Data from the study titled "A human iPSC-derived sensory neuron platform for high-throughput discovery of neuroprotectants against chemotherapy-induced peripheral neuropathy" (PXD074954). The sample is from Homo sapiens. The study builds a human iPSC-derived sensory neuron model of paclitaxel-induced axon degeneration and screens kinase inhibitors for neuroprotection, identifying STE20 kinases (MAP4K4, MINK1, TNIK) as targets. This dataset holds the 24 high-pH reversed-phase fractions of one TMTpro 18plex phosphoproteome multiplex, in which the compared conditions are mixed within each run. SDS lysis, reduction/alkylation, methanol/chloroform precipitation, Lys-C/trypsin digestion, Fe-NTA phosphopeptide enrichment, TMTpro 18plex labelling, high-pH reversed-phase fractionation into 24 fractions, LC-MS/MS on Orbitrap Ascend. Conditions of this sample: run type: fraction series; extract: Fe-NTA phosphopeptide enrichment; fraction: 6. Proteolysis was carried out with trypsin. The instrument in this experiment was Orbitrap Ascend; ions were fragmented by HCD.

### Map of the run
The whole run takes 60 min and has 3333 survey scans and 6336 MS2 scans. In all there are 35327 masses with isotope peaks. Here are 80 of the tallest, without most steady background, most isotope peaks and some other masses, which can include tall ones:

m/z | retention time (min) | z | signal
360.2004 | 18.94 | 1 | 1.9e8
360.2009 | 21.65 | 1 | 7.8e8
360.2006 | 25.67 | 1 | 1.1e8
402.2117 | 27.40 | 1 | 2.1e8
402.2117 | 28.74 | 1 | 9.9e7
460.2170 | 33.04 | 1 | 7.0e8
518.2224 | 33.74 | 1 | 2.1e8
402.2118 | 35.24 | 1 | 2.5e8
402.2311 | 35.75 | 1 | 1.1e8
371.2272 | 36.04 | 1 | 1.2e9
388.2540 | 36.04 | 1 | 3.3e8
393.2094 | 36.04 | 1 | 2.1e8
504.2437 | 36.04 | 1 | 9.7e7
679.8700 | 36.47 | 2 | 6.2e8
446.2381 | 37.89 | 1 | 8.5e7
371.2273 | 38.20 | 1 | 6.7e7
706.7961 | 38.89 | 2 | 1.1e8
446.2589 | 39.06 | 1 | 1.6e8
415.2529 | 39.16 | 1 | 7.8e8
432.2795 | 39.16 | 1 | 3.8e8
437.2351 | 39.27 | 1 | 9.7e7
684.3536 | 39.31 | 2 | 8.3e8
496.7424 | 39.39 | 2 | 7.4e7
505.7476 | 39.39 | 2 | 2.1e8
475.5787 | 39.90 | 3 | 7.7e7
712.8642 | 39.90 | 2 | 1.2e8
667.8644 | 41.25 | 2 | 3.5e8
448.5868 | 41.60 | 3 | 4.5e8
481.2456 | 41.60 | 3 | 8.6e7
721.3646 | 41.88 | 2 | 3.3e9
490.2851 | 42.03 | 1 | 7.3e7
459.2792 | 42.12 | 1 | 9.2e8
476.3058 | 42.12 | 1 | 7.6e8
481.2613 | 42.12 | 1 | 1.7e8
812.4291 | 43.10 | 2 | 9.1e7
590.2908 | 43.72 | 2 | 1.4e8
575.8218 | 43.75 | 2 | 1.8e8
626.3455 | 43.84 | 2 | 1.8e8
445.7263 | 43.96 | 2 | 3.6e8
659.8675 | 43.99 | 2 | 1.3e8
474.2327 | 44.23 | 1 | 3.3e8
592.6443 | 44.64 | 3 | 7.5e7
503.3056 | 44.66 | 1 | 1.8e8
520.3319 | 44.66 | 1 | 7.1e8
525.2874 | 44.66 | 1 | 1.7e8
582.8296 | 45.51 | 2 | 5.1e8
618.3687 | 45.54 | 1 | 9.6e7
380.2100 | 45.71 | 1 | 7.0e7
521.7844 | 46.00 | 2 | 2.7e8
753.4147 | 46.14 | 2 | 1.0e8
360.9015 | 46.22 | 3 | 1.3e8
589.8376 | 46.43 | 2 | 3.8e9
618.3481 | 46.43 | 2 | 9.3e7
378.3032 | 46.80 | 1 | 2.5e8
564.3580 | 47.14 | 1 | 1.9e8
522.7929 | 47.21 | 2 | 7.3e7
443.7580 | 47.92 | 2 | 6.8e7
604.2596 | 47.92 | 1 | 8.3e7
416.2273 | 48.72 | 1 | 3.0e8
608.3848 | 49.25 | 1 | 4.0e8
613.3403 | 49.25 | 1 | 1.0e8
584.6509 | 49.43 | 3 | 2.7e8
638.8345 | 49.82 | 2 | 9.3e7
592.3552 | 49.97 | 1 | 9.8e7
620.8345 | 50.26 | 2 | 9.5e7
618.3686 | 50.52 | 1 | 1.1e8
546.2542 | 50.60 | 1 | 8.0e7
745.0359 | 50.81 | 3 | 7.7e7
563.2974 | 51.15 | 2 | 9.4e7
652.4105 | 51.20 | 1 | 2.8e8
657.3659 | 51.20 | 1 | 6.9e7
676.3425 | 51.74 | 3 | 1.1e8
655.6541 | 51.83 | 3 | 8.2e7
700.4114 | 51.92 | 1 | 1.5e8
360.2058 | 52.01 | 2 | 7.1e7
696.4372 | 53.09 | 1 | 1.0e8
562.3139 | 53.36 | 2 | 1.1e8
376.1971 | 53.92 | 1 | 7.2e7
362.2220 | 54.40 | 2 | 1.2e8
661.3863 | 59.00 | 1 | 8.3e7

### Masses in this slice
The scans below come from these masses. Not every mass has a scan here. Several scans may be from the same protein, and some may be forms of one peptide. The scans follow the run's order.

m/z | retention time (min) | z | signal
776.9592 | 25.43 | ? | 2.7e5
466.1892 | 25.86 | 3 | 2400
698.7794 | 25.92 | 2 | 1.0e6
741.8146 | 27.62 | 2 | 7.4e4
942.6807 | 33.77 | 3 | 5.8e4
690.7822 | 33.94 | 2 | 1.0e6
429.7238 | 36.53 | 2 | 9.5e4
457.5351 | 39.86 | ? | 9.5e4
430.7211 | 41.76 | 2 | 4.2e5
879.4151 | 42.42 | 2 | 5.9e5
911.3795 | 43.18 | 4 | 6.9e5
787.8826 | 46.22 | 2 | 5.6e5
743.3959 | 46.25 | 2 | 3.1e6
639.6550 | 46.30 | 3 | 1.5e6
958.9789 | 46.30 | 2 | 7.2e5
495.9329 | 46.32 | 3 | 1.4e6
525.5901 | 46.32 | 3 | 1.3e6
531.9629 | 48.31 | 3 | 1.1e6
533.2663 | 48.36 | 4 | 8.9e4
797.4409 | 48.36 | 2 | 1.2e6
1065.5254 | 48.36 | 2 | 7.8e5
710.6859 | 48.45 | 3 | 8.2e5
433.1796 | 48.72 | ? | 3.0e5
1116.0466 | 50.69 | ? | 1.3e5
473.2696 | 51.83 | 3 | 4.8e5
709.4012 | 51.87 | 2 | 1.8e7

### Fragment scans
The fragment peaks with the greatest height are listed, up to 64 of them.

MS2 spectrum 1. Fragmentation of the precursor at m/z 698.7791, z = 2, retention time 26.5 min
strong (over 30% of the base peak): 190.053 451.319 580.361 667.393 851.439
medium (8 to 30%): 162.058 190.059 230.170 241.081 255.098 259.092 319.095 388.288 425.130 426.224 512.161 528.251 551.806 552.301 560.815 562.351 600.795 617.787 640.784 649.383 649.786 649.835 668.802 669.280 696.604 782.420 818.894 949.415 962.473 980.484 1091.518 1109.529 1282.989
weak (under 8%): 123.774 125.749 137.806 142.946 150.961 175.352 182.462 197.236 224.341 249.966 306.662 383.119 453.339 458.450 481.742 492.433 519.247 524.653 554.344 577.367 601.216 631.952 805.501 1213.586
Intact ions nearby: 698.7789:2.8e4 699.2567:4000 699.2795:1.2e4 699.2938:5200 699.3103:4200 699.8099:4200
Best hit: [Acetyl]-M[Oxidation]EES[Phospho]DSEK[TMTpro]
Confidence: 98%
Annotation:
y1: 451.319
y2: 580.361
y3: 667.393
y4: 782.420
y5: 949.415
b1: 190.053
b2: 319.095
y2-H2O: 562.351
y3-H2O: 649.383
y5-H3PO4: 851.439
y5-H3PO4++: 426.224
y6-H3PO4: 980.484
y7-H3PO4: 1109.529
b2-CH4SO: 255.098
a1: 162.058
parent-H3PO4++: 649.786
internal EE-H2O: 241.081
internal EE: 259.092

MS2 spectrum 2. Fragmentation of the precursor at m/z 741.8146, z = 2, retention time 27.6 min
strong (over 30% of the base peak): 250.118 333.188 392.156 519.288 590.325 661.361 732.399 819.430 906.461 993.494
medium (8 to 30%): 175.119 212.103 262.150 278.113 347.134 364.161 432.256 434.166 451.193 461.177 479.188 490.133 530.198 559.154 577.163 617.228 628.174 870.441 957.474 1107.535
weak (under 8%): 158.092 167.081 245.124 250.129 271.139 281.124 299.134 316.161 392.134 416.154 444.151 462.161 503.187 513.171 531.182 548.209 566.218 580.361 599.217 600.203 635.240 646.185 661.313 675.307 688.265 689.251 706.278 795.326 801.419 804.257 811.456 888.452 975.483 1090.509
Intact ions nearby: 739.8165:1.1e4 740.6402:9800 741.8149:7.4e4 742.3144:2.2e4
Best hit: unidentified

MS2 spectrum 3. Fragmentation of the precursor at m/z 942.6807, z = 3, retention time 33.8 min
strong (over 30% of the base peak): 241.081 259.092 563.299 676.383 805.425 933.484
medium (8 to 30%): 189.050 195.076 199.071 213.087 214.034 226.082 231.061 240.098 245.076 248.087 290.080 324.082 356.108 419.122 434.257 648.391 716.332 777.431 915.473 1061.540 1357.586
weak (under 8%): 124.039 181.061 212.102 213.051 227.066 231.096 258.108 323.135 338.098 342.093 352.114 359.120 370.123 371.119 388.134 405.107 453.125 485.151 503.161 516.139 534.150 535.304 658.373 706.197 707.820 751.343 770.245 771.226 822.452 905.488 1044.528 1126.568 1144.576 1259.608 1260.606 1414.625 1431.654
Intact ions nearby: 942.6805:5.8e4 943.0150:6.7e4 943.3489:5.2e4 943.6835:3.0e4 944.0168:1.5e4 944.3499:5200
Best hit: [TMTpro]-EELEQQT[Phospho]DGDC[Carbamidomethyl]EEDEEEEND
Confidence: 99%
Annotation:
y2: 248.087
b1: 434.257
b2: 563.299
b3: 676.383
b4: 805.425
b5: 933.484
b6: 1061.540
b8: 1357.586
y2-NH3: 231.061
y3-H2O: 359.120
b3-H2O: 658.373
b5-H2O: 915.473
b7-H3PO4: 1144.576
b8-H3PO4: 1259.608
b10-H3PO4: 1431.654
a2: 535.304
a3: 648.391
a4: 777.431
a5: 905.488
internal ED-H2O: 227.066
internal EE-CO: 231.096
internal EQ-H2O: 240.098
internal EE-H2O: 241.081
internal ED: 245.076
internal EQ: 258.108
internal EE: 259.092
internal C[Carbamidomethyl]E: 290.080
internal EEE-H2O: 370.123
internal EEE: 388.134
internal DC[Carbamidomethyl]E: 405.107
internal C[Carbamidomethyl]EE: 419.122
internal EEDE: 503.161
internal DC[Carbamidomethyl]EE: 534.150
b8-H3PO4 M+1: 1260.606

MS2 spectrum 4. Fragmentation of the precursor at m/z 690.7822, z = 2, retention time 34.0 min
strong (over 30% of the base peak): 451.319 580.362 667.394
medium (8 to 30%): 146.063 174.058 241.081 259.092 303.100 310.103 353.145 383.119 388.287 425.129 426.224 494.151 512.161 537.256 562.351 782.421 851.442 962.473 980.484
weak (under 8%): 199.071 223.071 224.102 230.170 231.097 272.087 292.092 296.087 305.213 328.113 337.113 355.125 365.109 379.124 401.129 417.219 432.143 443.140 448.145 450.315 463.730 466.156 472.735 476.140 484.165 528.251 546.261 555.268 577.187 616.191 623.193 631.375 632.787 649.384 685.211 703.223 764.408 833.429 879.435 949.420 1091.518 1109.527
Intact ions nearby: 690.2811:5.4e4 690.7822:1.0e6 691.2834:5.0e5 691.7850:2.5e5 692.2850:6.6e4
Compared with scan 1, the neutral mass is about 15.99 Da lighter. Shared peaks include scan 1's y1, y2, y3, y4 and y5. Moved by the same mass: that scan's b1 to 174.058, b2 to 303.100.
Best hit: [Acetyl]-MEES[Phospho]DSEK[TMTpro]
Confidence: 99%
Annotation:
y1: 451.319
y2: 580.362
y3: 667.394
y4: 782.421
y5: 949.420
b1: 174.058
b2: 303.100
b3: 432.143
y2-H2O: 562.351
y3-H2O: 649.384
y4-H2O: 764.408
y5-H3PO4: 851.442
y5-H3PO4++: 426.224
y6-H3PO4: 980.484
y7-H3PO4: 1109.527
y7-H3PO4++: 555.268
b5-H3PO4: 616.191
b6-H3PO4: 703.223
a1: 146.063
internal EE-CO: 231.097
internal EE-H2O: 241.081
internal EE: 259.092
cleaved tag: 305.213

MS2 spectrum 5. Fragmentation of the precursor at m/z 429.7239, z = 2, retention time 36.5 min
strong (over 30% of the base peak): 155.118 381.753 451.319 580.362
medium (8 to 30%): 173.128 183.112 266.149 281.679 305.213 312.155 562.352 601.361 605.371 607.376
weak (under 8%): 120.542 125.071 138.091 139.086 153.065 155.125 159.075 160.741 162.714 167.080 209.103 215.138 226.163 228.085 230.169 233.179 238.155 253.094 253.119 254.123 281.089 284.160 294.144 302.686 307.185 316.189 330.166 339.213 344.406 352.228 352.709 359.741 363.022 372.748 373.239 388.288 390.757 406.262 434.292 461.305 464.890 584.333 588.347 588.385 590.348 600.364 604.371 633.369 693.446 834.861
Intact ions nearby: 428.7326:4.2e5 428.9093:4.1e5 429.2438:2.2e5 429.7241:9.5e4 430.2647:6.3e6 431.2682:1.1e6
Best hit: unknown

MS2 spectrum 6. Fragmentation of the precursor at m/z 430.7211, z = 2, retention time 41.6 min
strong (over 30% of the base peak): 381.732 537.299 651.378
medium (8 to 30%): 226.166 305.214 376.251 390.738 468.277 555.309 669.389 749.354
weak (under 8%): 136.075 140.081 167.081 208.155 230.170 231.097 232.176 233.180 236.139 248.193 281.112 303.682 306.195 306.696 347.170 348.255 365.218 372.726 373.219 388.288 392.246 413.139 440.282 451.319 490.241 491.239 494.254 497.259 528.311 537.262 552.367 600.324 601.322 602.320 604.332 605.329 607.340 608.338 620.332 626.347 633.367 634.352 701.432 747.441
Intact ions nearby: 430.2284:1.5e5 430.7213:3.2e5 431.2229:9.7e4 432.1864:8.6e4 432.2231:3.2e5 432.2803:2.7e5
Best hit: unassigned

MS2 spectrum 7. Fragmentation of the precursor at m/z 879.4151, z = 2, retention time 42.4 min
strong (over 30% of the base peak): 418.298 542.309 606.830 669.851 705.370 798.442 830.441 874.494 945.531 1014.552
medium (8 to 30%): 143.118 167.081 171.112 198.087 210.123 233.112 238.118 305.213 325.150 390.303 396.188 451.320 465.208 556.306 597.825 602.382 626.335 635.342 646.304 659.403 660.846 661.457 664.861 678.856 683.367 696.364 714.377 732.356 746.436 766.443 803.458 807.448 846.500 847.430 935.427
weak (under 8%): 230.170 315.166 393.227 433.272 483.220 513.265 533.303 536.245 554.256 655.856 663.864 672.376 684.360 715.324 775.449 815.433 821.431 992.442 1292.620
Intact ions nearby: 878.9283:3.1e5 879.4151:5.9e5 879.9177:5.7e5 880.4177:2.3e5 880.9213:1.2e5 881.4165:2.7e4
Best hit: [TMTpro]-LPSGSGAAS[Phospho]PTGSAVD
Confidence: 99%
Annotation:
y2: 233.112
y7: 646.304
b1: 418.298
b3: 602.382
b4: 659.403
b5: 746.436
b6: 803.458
b7: 874.494
b8: 945.531
y8-H3PO4: 715.324
b9-H3PO4: 1014.552
b11-H2O: 1292.620
a1: 390.303
a7: 846.500
internal GSAV: 315.166
internal PTGSAV: 513.265
cleaved tag: 305.213

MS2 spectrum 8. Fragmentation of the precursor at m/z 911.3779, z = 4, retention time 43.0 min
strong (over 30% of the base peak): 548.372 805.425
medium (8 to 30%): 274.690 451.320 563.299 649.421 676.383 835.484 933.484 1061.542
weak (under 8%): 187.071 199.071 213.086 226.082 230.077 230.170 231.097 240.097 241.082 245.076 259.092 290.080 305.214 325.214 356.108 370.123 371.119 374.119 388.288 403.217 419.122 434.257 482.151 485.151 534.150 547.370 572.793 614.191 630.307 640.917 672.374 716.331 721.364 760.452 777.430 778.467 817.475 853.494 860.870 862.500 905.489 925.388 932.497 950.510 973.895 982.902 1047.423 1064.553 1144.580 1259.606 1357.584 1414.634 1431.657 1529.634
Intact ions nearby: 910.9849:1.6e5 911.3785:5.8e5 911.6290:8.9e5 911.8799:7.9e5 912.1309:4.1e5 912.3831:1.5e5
Against scan 3, the neutral mass is about 816.46 Da heavier. Shared peaks include that scan's b1, b2, b3, b4, b5, b6 and b8. Shifted by that mass: that scan's y2 to 1064.553 (y7 here).
Best hit: [TMTpro]-EELEQQT[Phospho]DGDC[Carbamidomethyl]EEDEEEENDGETPK[TMTpro]
Confidence: 99%
Annotation:
y1: 451.320
y2: 548.372
y2++: 274.690
y3: 649.421
y3++: 325.214
y4: 778.467
y5: 835.484
y6: 950.510
y7: 1064.553
b1: 434.257
b2: 563.299
b3: 676.383
b4: 805.425
b5: 933.484
b6: 1061.542
b8: 1357.584
b10: 1529.634
y4-H2O: 760.452
y5-H2O: 817.475
y6-H2O: 932.497
b7-H3PO4: 1144.580
b8-H3PO4: 1259.606
b10-H3PO4: 1431.657
a4: 777.430
a5: 905.489
internal GE: 187.071
internal ET-H2O: 213.086
internal ND: 230.077
internal ET: 231.097
internal EE-H2O: 241.082
internal ED: 245.076
internal EE: 259.092
internal C[Carbamidomethyl]E: 290.080
internal EED-H2O: 356.108
internal EED: 374.119
internal C[Carbamidomethyl]EE: 419.122
internal DC[Carbamidomethyl]EE: 534.150
cleaved tag: 305.214

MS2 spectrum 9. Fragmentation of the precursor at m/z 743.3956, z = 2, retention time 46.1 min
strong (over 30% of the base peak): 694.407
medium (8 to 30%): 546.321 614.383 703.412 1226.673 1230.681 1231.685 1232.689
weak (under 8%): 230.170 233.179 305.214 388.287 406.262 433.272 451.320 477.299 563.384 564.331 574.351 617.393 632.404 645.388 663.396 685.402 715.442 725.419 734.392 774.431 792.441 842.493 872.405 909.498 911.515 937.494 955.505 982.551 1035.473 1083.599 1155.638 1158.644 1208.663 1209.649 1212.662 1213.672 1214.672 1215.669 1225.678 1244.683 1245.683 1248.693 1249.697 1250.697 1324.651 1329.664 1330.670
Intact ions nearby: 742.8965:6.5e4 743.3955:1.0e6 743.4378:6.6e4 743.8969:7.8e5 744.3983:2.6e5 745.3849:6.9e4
Best hit: [TMTpro]-TAS[Phospho]VEYK[TMTpro]
Confidence: 99%
Annotation:
y1: 451.320
y2: 614.383
y4: 842.493
b1: 406.262
b2: 477.299
b5: 872.405
b6: 1035.473
y3-H2O: 725.419
y5-H3PO4: 911.515
y6-H3PO4: 982.551
b3-H3PO4: 546.321
b4-H3PO4: 645.388
b5-H3PO4: 774.431
b6-H3PO4: 937.494
parent-H3PO4++: 694.407
parent-H2O++: 734.392
cleaved tag: 305.214

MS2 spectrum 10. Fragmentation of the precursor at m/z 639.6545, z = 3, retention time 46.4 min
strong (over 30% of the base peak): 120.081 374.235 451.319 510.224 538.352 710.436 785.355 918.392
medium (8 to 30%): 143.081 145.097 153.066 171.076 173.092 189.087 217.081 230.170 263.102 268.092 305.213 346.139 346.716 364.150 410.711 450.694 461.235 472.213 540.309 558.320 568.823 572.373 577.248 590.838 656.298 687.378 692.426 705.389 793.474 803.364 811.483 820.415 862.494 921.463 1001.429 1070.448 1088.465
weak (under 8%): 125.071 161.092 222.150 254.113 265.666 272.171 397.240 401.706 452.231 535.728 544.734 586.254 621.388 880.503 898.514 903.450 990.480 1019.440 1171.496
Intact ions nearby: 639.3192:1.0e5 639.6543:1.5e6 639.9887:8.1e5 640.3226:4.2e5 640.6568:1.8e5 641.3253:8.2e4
Best hit: [TMTpro]-S[Phospho]PSFDTSTATSK[TMTpro]
Confidence: 99%
Annotation:
y1: 451.319
y2: 538.352
y4: 710.436
y5: 811.483
y6: 898.514
b1: 472.213
b3: 656.298
b4: 803.364
b5: 918.392
b6: 1019.440
y3-H2O: 621.388
y4-H2O: 692.426
y4-H2O++: 346.716
y5-H2O: 793.474
y5-H2O++: 397.240
y6-H2O: 880.503
b3-H3PO4: 558.320
b4-H3PO4: 705.389
b4-H2O: 785.355
b5-H3PO4: 820.415
b6-H3PO4: 921.463
b6-H2O: 1001.429
b7-H2O: 1088.465
internal TA-CO: 145.097
internal TS-CO: 161.092
internal TS-H2O: 171.076
internal TA: 173.092
internal TS: 189.087
internal DT: 217.081
internal FD: 263.102
internal FDT-H2O: 346.139
internal FDT: 364.150
imm F: 120.081
cleaved tag: 305.213

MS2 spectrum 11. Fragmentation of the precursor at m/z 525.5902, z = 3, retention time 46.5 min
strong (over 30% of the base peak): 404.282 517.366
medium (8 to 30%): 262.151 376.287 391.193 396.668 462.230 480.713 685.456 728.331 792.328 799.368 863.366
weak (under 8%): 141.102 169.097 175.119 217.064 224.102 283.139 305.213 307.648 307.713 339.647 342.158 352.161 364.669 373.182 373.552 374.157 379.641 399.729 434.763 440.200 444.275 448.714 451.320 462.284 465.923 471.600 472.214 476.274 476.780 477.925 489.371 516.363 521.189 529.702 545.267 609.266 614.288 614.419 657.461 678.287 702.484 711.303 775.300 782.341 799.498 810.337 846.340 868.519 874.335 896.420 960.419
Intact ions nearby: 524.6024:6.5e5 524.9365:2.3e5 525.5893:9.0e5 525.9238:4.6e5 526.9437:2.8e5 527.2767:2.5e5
Best hit: [TMTpro]-VLPANS[Phospho]M[Oxidation]AESR
Confidence: 99%
Annotation:
y1: 175.119
y2: 262.151
y3: 391.193
y4: 462.230
y5: 609.266
y9++: 529.702
b1: 404.282
b2: 517.366
b3: 614.419
b4: 685.456
b5: 799.498
y3-H2O: 373.182
y5-CH4SO: 545.267
y6-H3PO4: 678.287
y6-H3PO4++: 339.647
y7-H3PO4: 792.328
y7-H3PO4++: 396.668
y8-H3PO4: 863.366
y9-H3PO4: 960.419
y9-H3PO4++: 480.713
y9-NH3++: 521.189
b6-H3PO4: 868.519
a1: 376.287
a2: 489.371
a4: 657.461
internal PA-CO: 141.102
internal PA: 169.097
internal PAN: 283.139
cleaved tag: 305.213

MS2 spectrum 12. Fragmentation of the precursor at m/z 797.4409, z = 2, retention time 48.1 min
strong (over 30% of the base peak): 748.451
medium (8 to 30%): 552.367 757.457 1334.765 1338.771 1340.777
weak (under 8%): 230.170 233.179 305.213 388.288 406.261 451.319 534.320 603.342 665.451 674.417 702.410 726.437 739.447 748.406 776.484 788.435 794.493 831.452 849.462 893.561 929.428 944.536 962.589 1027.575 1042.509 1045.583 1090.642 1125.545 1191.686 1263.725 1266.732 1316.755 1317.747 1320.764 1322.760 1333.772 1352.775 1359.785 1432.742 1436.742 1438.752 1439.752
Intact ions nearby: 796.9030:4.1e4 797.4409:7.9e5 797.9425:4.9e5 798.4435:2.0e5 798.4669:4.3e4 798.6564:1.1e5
Best hit: [TMTpro]-TQS[Phospho]VEITK[TMTpro]
Confidence: 99%
Annotation:
y1: 451.319
y2: 552.367
y3: 665.451
y4: 794.493
y5: 893.561
b1: 406.261
b2: 534.320
b5: 929.428
b6: 1042.509
y4-H2O: 776.484
y6-H3PO4: 962.589
y7-H3PO4: 1090.642
b3-H3PO4: 603.342
b4-H3PO4: 702.410
b5-H3PO4: 831.452
b6-H3PO4: 944.536
b7-H3PO4: 1045.583
b7-H2O: 1125.545
parent-H3PO4++: 748.451
parent-H2O++: 788.435
cleaved tag: 305.213

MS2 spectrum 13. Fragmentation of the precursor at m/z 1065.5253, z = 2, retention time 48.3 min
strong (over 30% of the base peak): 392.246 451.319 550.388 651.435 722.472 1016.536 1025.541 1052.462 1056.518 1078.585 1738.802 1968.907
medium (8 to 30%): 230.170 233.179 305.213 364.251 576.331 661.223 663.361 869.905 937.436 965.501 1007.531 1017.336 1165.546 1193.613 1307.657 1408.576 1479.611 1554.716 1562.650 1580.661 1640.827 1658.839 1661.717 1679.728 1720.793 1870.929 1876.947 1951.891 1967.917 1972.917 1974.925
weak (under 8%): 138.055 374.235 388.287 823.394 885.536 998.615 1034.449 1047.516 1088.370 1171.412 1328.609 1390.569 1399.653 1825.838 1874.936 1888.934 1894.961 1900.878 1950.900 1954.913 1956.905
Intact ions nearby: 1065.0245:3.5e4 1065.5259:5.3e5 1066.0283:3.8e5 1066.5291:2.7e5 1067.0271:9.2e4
Best hit: [TMTpro]-SPSSC[Carbamidomethyl]NDLY[Phospho]ATVK[TMTpro]
Confidence: 99%
Annotation:
y1: 451.319
y2: 550.388
y3: 651.435
y4: 722.472
y5: 965.501
y6: 1078.585
y7: 1193.613
y8: 1307.657
y10: 1554.716
y12: 1738.802
y12++: 869.905
b1: 392.246
b3: 576.331
b4: 663.361
b5: 823.394
b6: 937.436
b7: 1052.462
b8: 1165.546
b9: 1408.576
b10: 1479.611
b11: 1580.661
b12: 1679.728
y12-H2O: 1720.793
b7-H2O: 1034.449
b9-H2O: 1390.569
b11-H2O: 1562.650
b12-H2O: 1661.717
a1: 364.251
parent-H3PO4++: 1016.536
parent-H2O++: 1056.518
internal PSSC[Carbamidomethyl]ND: 661.223
cleaved tag: 305.213

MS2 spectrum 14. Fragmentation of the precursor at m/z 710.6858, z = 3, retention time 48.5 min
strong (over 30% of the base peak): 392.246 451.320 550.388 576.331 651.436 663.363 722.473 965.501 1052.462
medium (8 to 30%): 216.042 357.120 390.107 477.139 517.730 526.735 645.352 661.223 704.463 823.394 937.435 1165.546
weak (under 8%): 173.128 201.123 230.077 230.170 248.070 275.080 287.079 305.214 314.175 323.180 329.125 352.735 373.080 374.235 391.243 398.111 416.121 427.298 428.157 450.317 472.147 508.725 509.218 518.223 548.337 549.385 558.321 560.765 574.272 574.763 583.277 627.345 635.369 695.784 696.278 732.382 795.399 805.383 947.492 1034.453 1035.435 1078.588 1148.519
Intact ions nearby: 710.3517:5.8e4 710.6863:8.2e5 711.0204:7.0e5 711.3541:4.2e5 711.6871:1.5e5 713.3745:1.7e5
The same neutral mass as scan 13, at another charge and at about the same time. The peaks in common include scan 13's b7, b8, y1, y2, y3, y4, y5 and y6.
Best hit: [TMTpro]-SPSSC[Carbamidomethyl]NDLY[Phospho]ATVK[TMTpro]
Confidence: 99%
Annotation:
y1: 451.320
y2: 550.388
y3: 651.436
y4: 722.473
y5: 965.501
y6: 1078.588
b1: 392.246
b3: 576.331
b4: 663.363
b5: 823.394
b6: 937.435
b7: 1052.462
b8: 1165.546
y4-H2O: 704.463
y4-H2O++: 352.735
y5-H2O: 947.492
b3-H2O: 558.321
b4-H2O: 645.352
b5-H2O: 805.383
b7-H2O: 1034.453
b7-NH3: 1035.435
b8-NH3: 1148.519
a3: 548.337
a4: 635.369
a5: 795.399
internal TV-CO: 173.128
internal TV: 201.123
internal ND: 230.077
internal SC[Carbamidomethyl]: 248.070
internal C[Carbamidomethyl]N: 275.080
internal LY[Phospho]-CO: 329.125
internal LY[Phospho]: 357.120
internal C[Carbamidomethyl]ND: 390.107
internal Y[Phospho]AT-H2O: 398.111
internal Y[Phospho]AT: 416.121
internal LY[Phospho]A: 428.157
internal DLY[Phospho]: 472.147
internal SC[Carbamidomethyl]ND: 477.139
internal PSSC[Carbamidomethyl]ND: 661.223
imm Y(ph): 216.042
cleaved tag: 305.214

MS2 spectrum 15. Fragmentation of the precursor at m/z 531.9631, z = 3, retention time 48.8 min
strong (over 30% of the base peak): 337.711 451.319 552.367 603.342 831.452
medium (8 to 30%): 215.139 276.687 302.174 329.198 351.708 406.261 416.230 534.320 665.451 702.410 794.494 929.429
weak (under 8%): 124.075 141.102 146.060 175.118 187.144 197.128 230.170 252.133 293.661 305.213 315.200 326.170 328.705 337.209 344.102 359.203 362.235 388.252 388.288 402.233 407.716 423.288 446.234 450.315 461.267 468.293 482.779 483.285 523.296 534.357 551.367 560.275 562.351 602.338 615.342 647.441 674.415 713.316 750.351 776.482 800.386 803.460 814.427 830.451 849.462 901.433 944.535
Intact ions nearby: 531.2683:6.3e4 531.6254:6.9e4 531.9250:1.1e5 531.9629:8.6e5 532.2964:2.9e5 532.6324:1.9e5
Same neutral mass as scan 12, in a different charge state. The peaks in common include that scan's b1, b2, b5, y1, y2, y3 and y4.
Best hit: [TMTpro]-TQS[Phospho]VEITK[TMTpro]
Confidence: 99%
Annotation:
y1: 451.319
y2: 552.367
y2++: 276.687
y3: 665.451
y4: 794.494
b1: 406.261
b2: 534.320
b4: 800.386
b5: 929.429
y2-H2O: 534.357
y3-H2O: 647.441
y4-H2O: 776.482
b3-H3PO4: 603.342
b4-H3PO4: 702.410
b5-H3PO4: 831.452
b6-H3PO4: 944.535
a5: 901.433
internal IT-CO: 187.144
internal IT-H2O: 197.128
internal IT: 215.139
cleaved tag: 305.213

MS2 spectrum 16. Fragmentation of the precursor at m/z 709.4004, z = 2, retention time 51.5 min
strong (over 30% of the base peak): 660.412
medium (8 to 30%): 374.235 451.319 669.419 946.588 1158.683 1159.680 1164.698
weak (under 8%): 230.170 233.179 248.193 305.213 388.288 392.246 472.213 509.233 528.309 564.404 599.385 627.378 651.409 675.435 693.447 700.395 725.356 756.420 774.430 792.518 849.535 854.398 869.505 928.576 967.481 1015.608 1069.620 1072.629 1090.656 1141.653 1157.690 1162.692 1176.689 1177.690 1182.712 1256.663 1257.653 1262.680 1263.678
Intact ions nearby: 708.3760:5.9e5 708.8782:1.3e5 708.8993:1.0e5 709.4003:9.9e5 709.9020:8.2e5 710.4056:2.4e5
Best hit: [TMTpro]-S[Phospho]PGVEIK[TMTpro]
Confidence: 99%
Annotation:
y1: 451.319
y2: 564.404
y3: 693.447
y4: 792.518
y5: 849.535
y6: 946.588
b1: 472.213
b4: 725.356
b5: 854.398
b6: 967.481
y3-H2O: 675.435
y6-H2O: 928.576
b3-H3PO4: 528.309
b4-H3PO4: 627.378
b5-H3PO4: 756.420
b6-H3PO4: 869.505
parent-H3PO4++: 660.412
parent-H2O++: 700.395
cleaved tag: 305.213

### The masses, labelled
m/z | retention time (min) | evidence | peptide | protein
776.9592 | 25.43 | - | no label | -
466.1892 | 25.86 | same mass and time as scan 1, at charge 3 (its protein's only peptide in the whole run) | [Acetyl]-M[Oxidation]EES[Phospho]DSEK[TMTpro] | RRAGB (rests on one peptide)
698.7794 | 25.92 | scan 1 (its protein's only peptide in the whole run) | [Acetyl]-M[Oxidation]EES[Phospho]DSEK[TMTpro] | RRAGB (rests on one peptide)
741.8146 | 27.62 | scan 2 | no label | -
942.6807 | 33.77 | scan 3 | [TMTpro]-EELEQQT[Phospho]DGDC[Carbamidomethyl]EEDEEEEND | SEC62
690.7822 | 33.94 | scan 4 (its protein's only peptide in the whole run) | [Acetyl]-MEES[Phospho]DSEK[TMTpro] | RRAGB (rests on one peptide)
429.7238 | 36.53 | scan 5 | no label | -
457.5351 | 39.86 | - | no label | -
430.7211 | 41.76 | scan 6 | no label | -
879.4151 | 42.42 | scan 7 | [TMTpro]-LPSGSGAAS[Phospho]PTGSAVD | AHNAK
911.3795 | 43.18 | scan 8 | [TMTpro]-EELEQQT[Phospho]DGDC[Carbamidomethyl]EEDEEEENDGETPK[TMTpro] | SEC62
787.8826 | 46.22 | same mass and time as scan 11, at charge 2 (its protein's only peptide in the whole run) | [TMTpro]-VLPANS[Phospho]M[Oxidation]AESR | ATP2B4 (rests on one peptide)
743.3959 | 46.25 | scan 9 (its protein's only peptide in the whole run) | [TMTpro]-TAS[Phospho]VEYK[TMTpro] | SMPD3 (rests on one peptide)
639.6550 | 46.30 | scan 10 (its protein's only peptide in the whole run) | [TMTpro]-S[Phospho]PSFDTSTATSK[TMTpro] | DISP2 (rests on one peptide)
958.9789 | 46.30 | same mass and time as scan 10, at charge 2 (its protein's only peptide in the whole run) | [TMTpro]-S[Phospho]PSFDTSTATSK[TMTpro] | DISP2 (rests on one peptide)
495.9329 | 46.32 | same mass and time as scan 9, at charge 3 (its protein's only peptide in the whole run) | [TMTpro]-TAS[Phospho]VEYK[TMTpro] | SMPD3 (rests on one peptide)
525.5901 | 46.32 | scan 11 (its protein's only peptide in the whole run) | [TMTpro]-VLPANS[Phospho]M[Oxidation]AESR | ATP2B4 (rests on one peptide)
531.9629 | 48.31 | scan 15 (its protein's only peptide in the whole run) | [TMTpro]-TQS[Phospho]VEITK[TMTpro] | CD2AP (rests on one peptide)
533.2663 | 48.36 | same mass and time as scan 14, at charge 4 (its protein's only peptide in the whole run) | [TMTpro]-SPSSC[Carbamidomethyl]NDLY[Phospho]ATVK[TMTpro] | PAG1 (rests on one peptide)
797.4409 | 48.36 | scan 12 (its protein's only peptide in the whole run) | [TMTpro]-TQS[Phospho]VEITK[TMTpro] | CD2AP (rests on one peptide)
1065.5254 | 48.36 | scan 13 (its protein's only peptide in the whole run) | [TMTpro]-SPSSC[Carbamidomethyl]NDLY[Phospho]ATVK[TMTpro] | PAG1 (rests on one peptide)
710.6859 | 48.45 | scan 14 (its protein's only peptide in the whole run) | [TMTpro]-SPSSC[Carbamidomethyl]NDLY[Phospho]ATVK[TMTpro] | PAG1 (rests on one peptide)
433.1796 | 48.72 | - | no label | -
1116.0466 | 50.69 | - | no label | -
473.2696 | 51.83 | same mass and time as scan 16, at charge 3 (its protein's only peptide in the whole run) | [TMTpro]-S[Phospho]PGVEIK[TMTpro] | KCTD3 (rests on one peptide)
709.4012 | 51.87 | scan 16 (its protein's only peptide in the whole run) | [TMTpro]-S[Phospho]PGVEIK[TMTpro] | KCTD3 (rests on one peptide)

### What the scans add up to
- Scans 3 and 8: 2 peptides of Translocation protein SEC62 (SEC62, Q99442). These scans cover residues 369-393 of its 399 residues.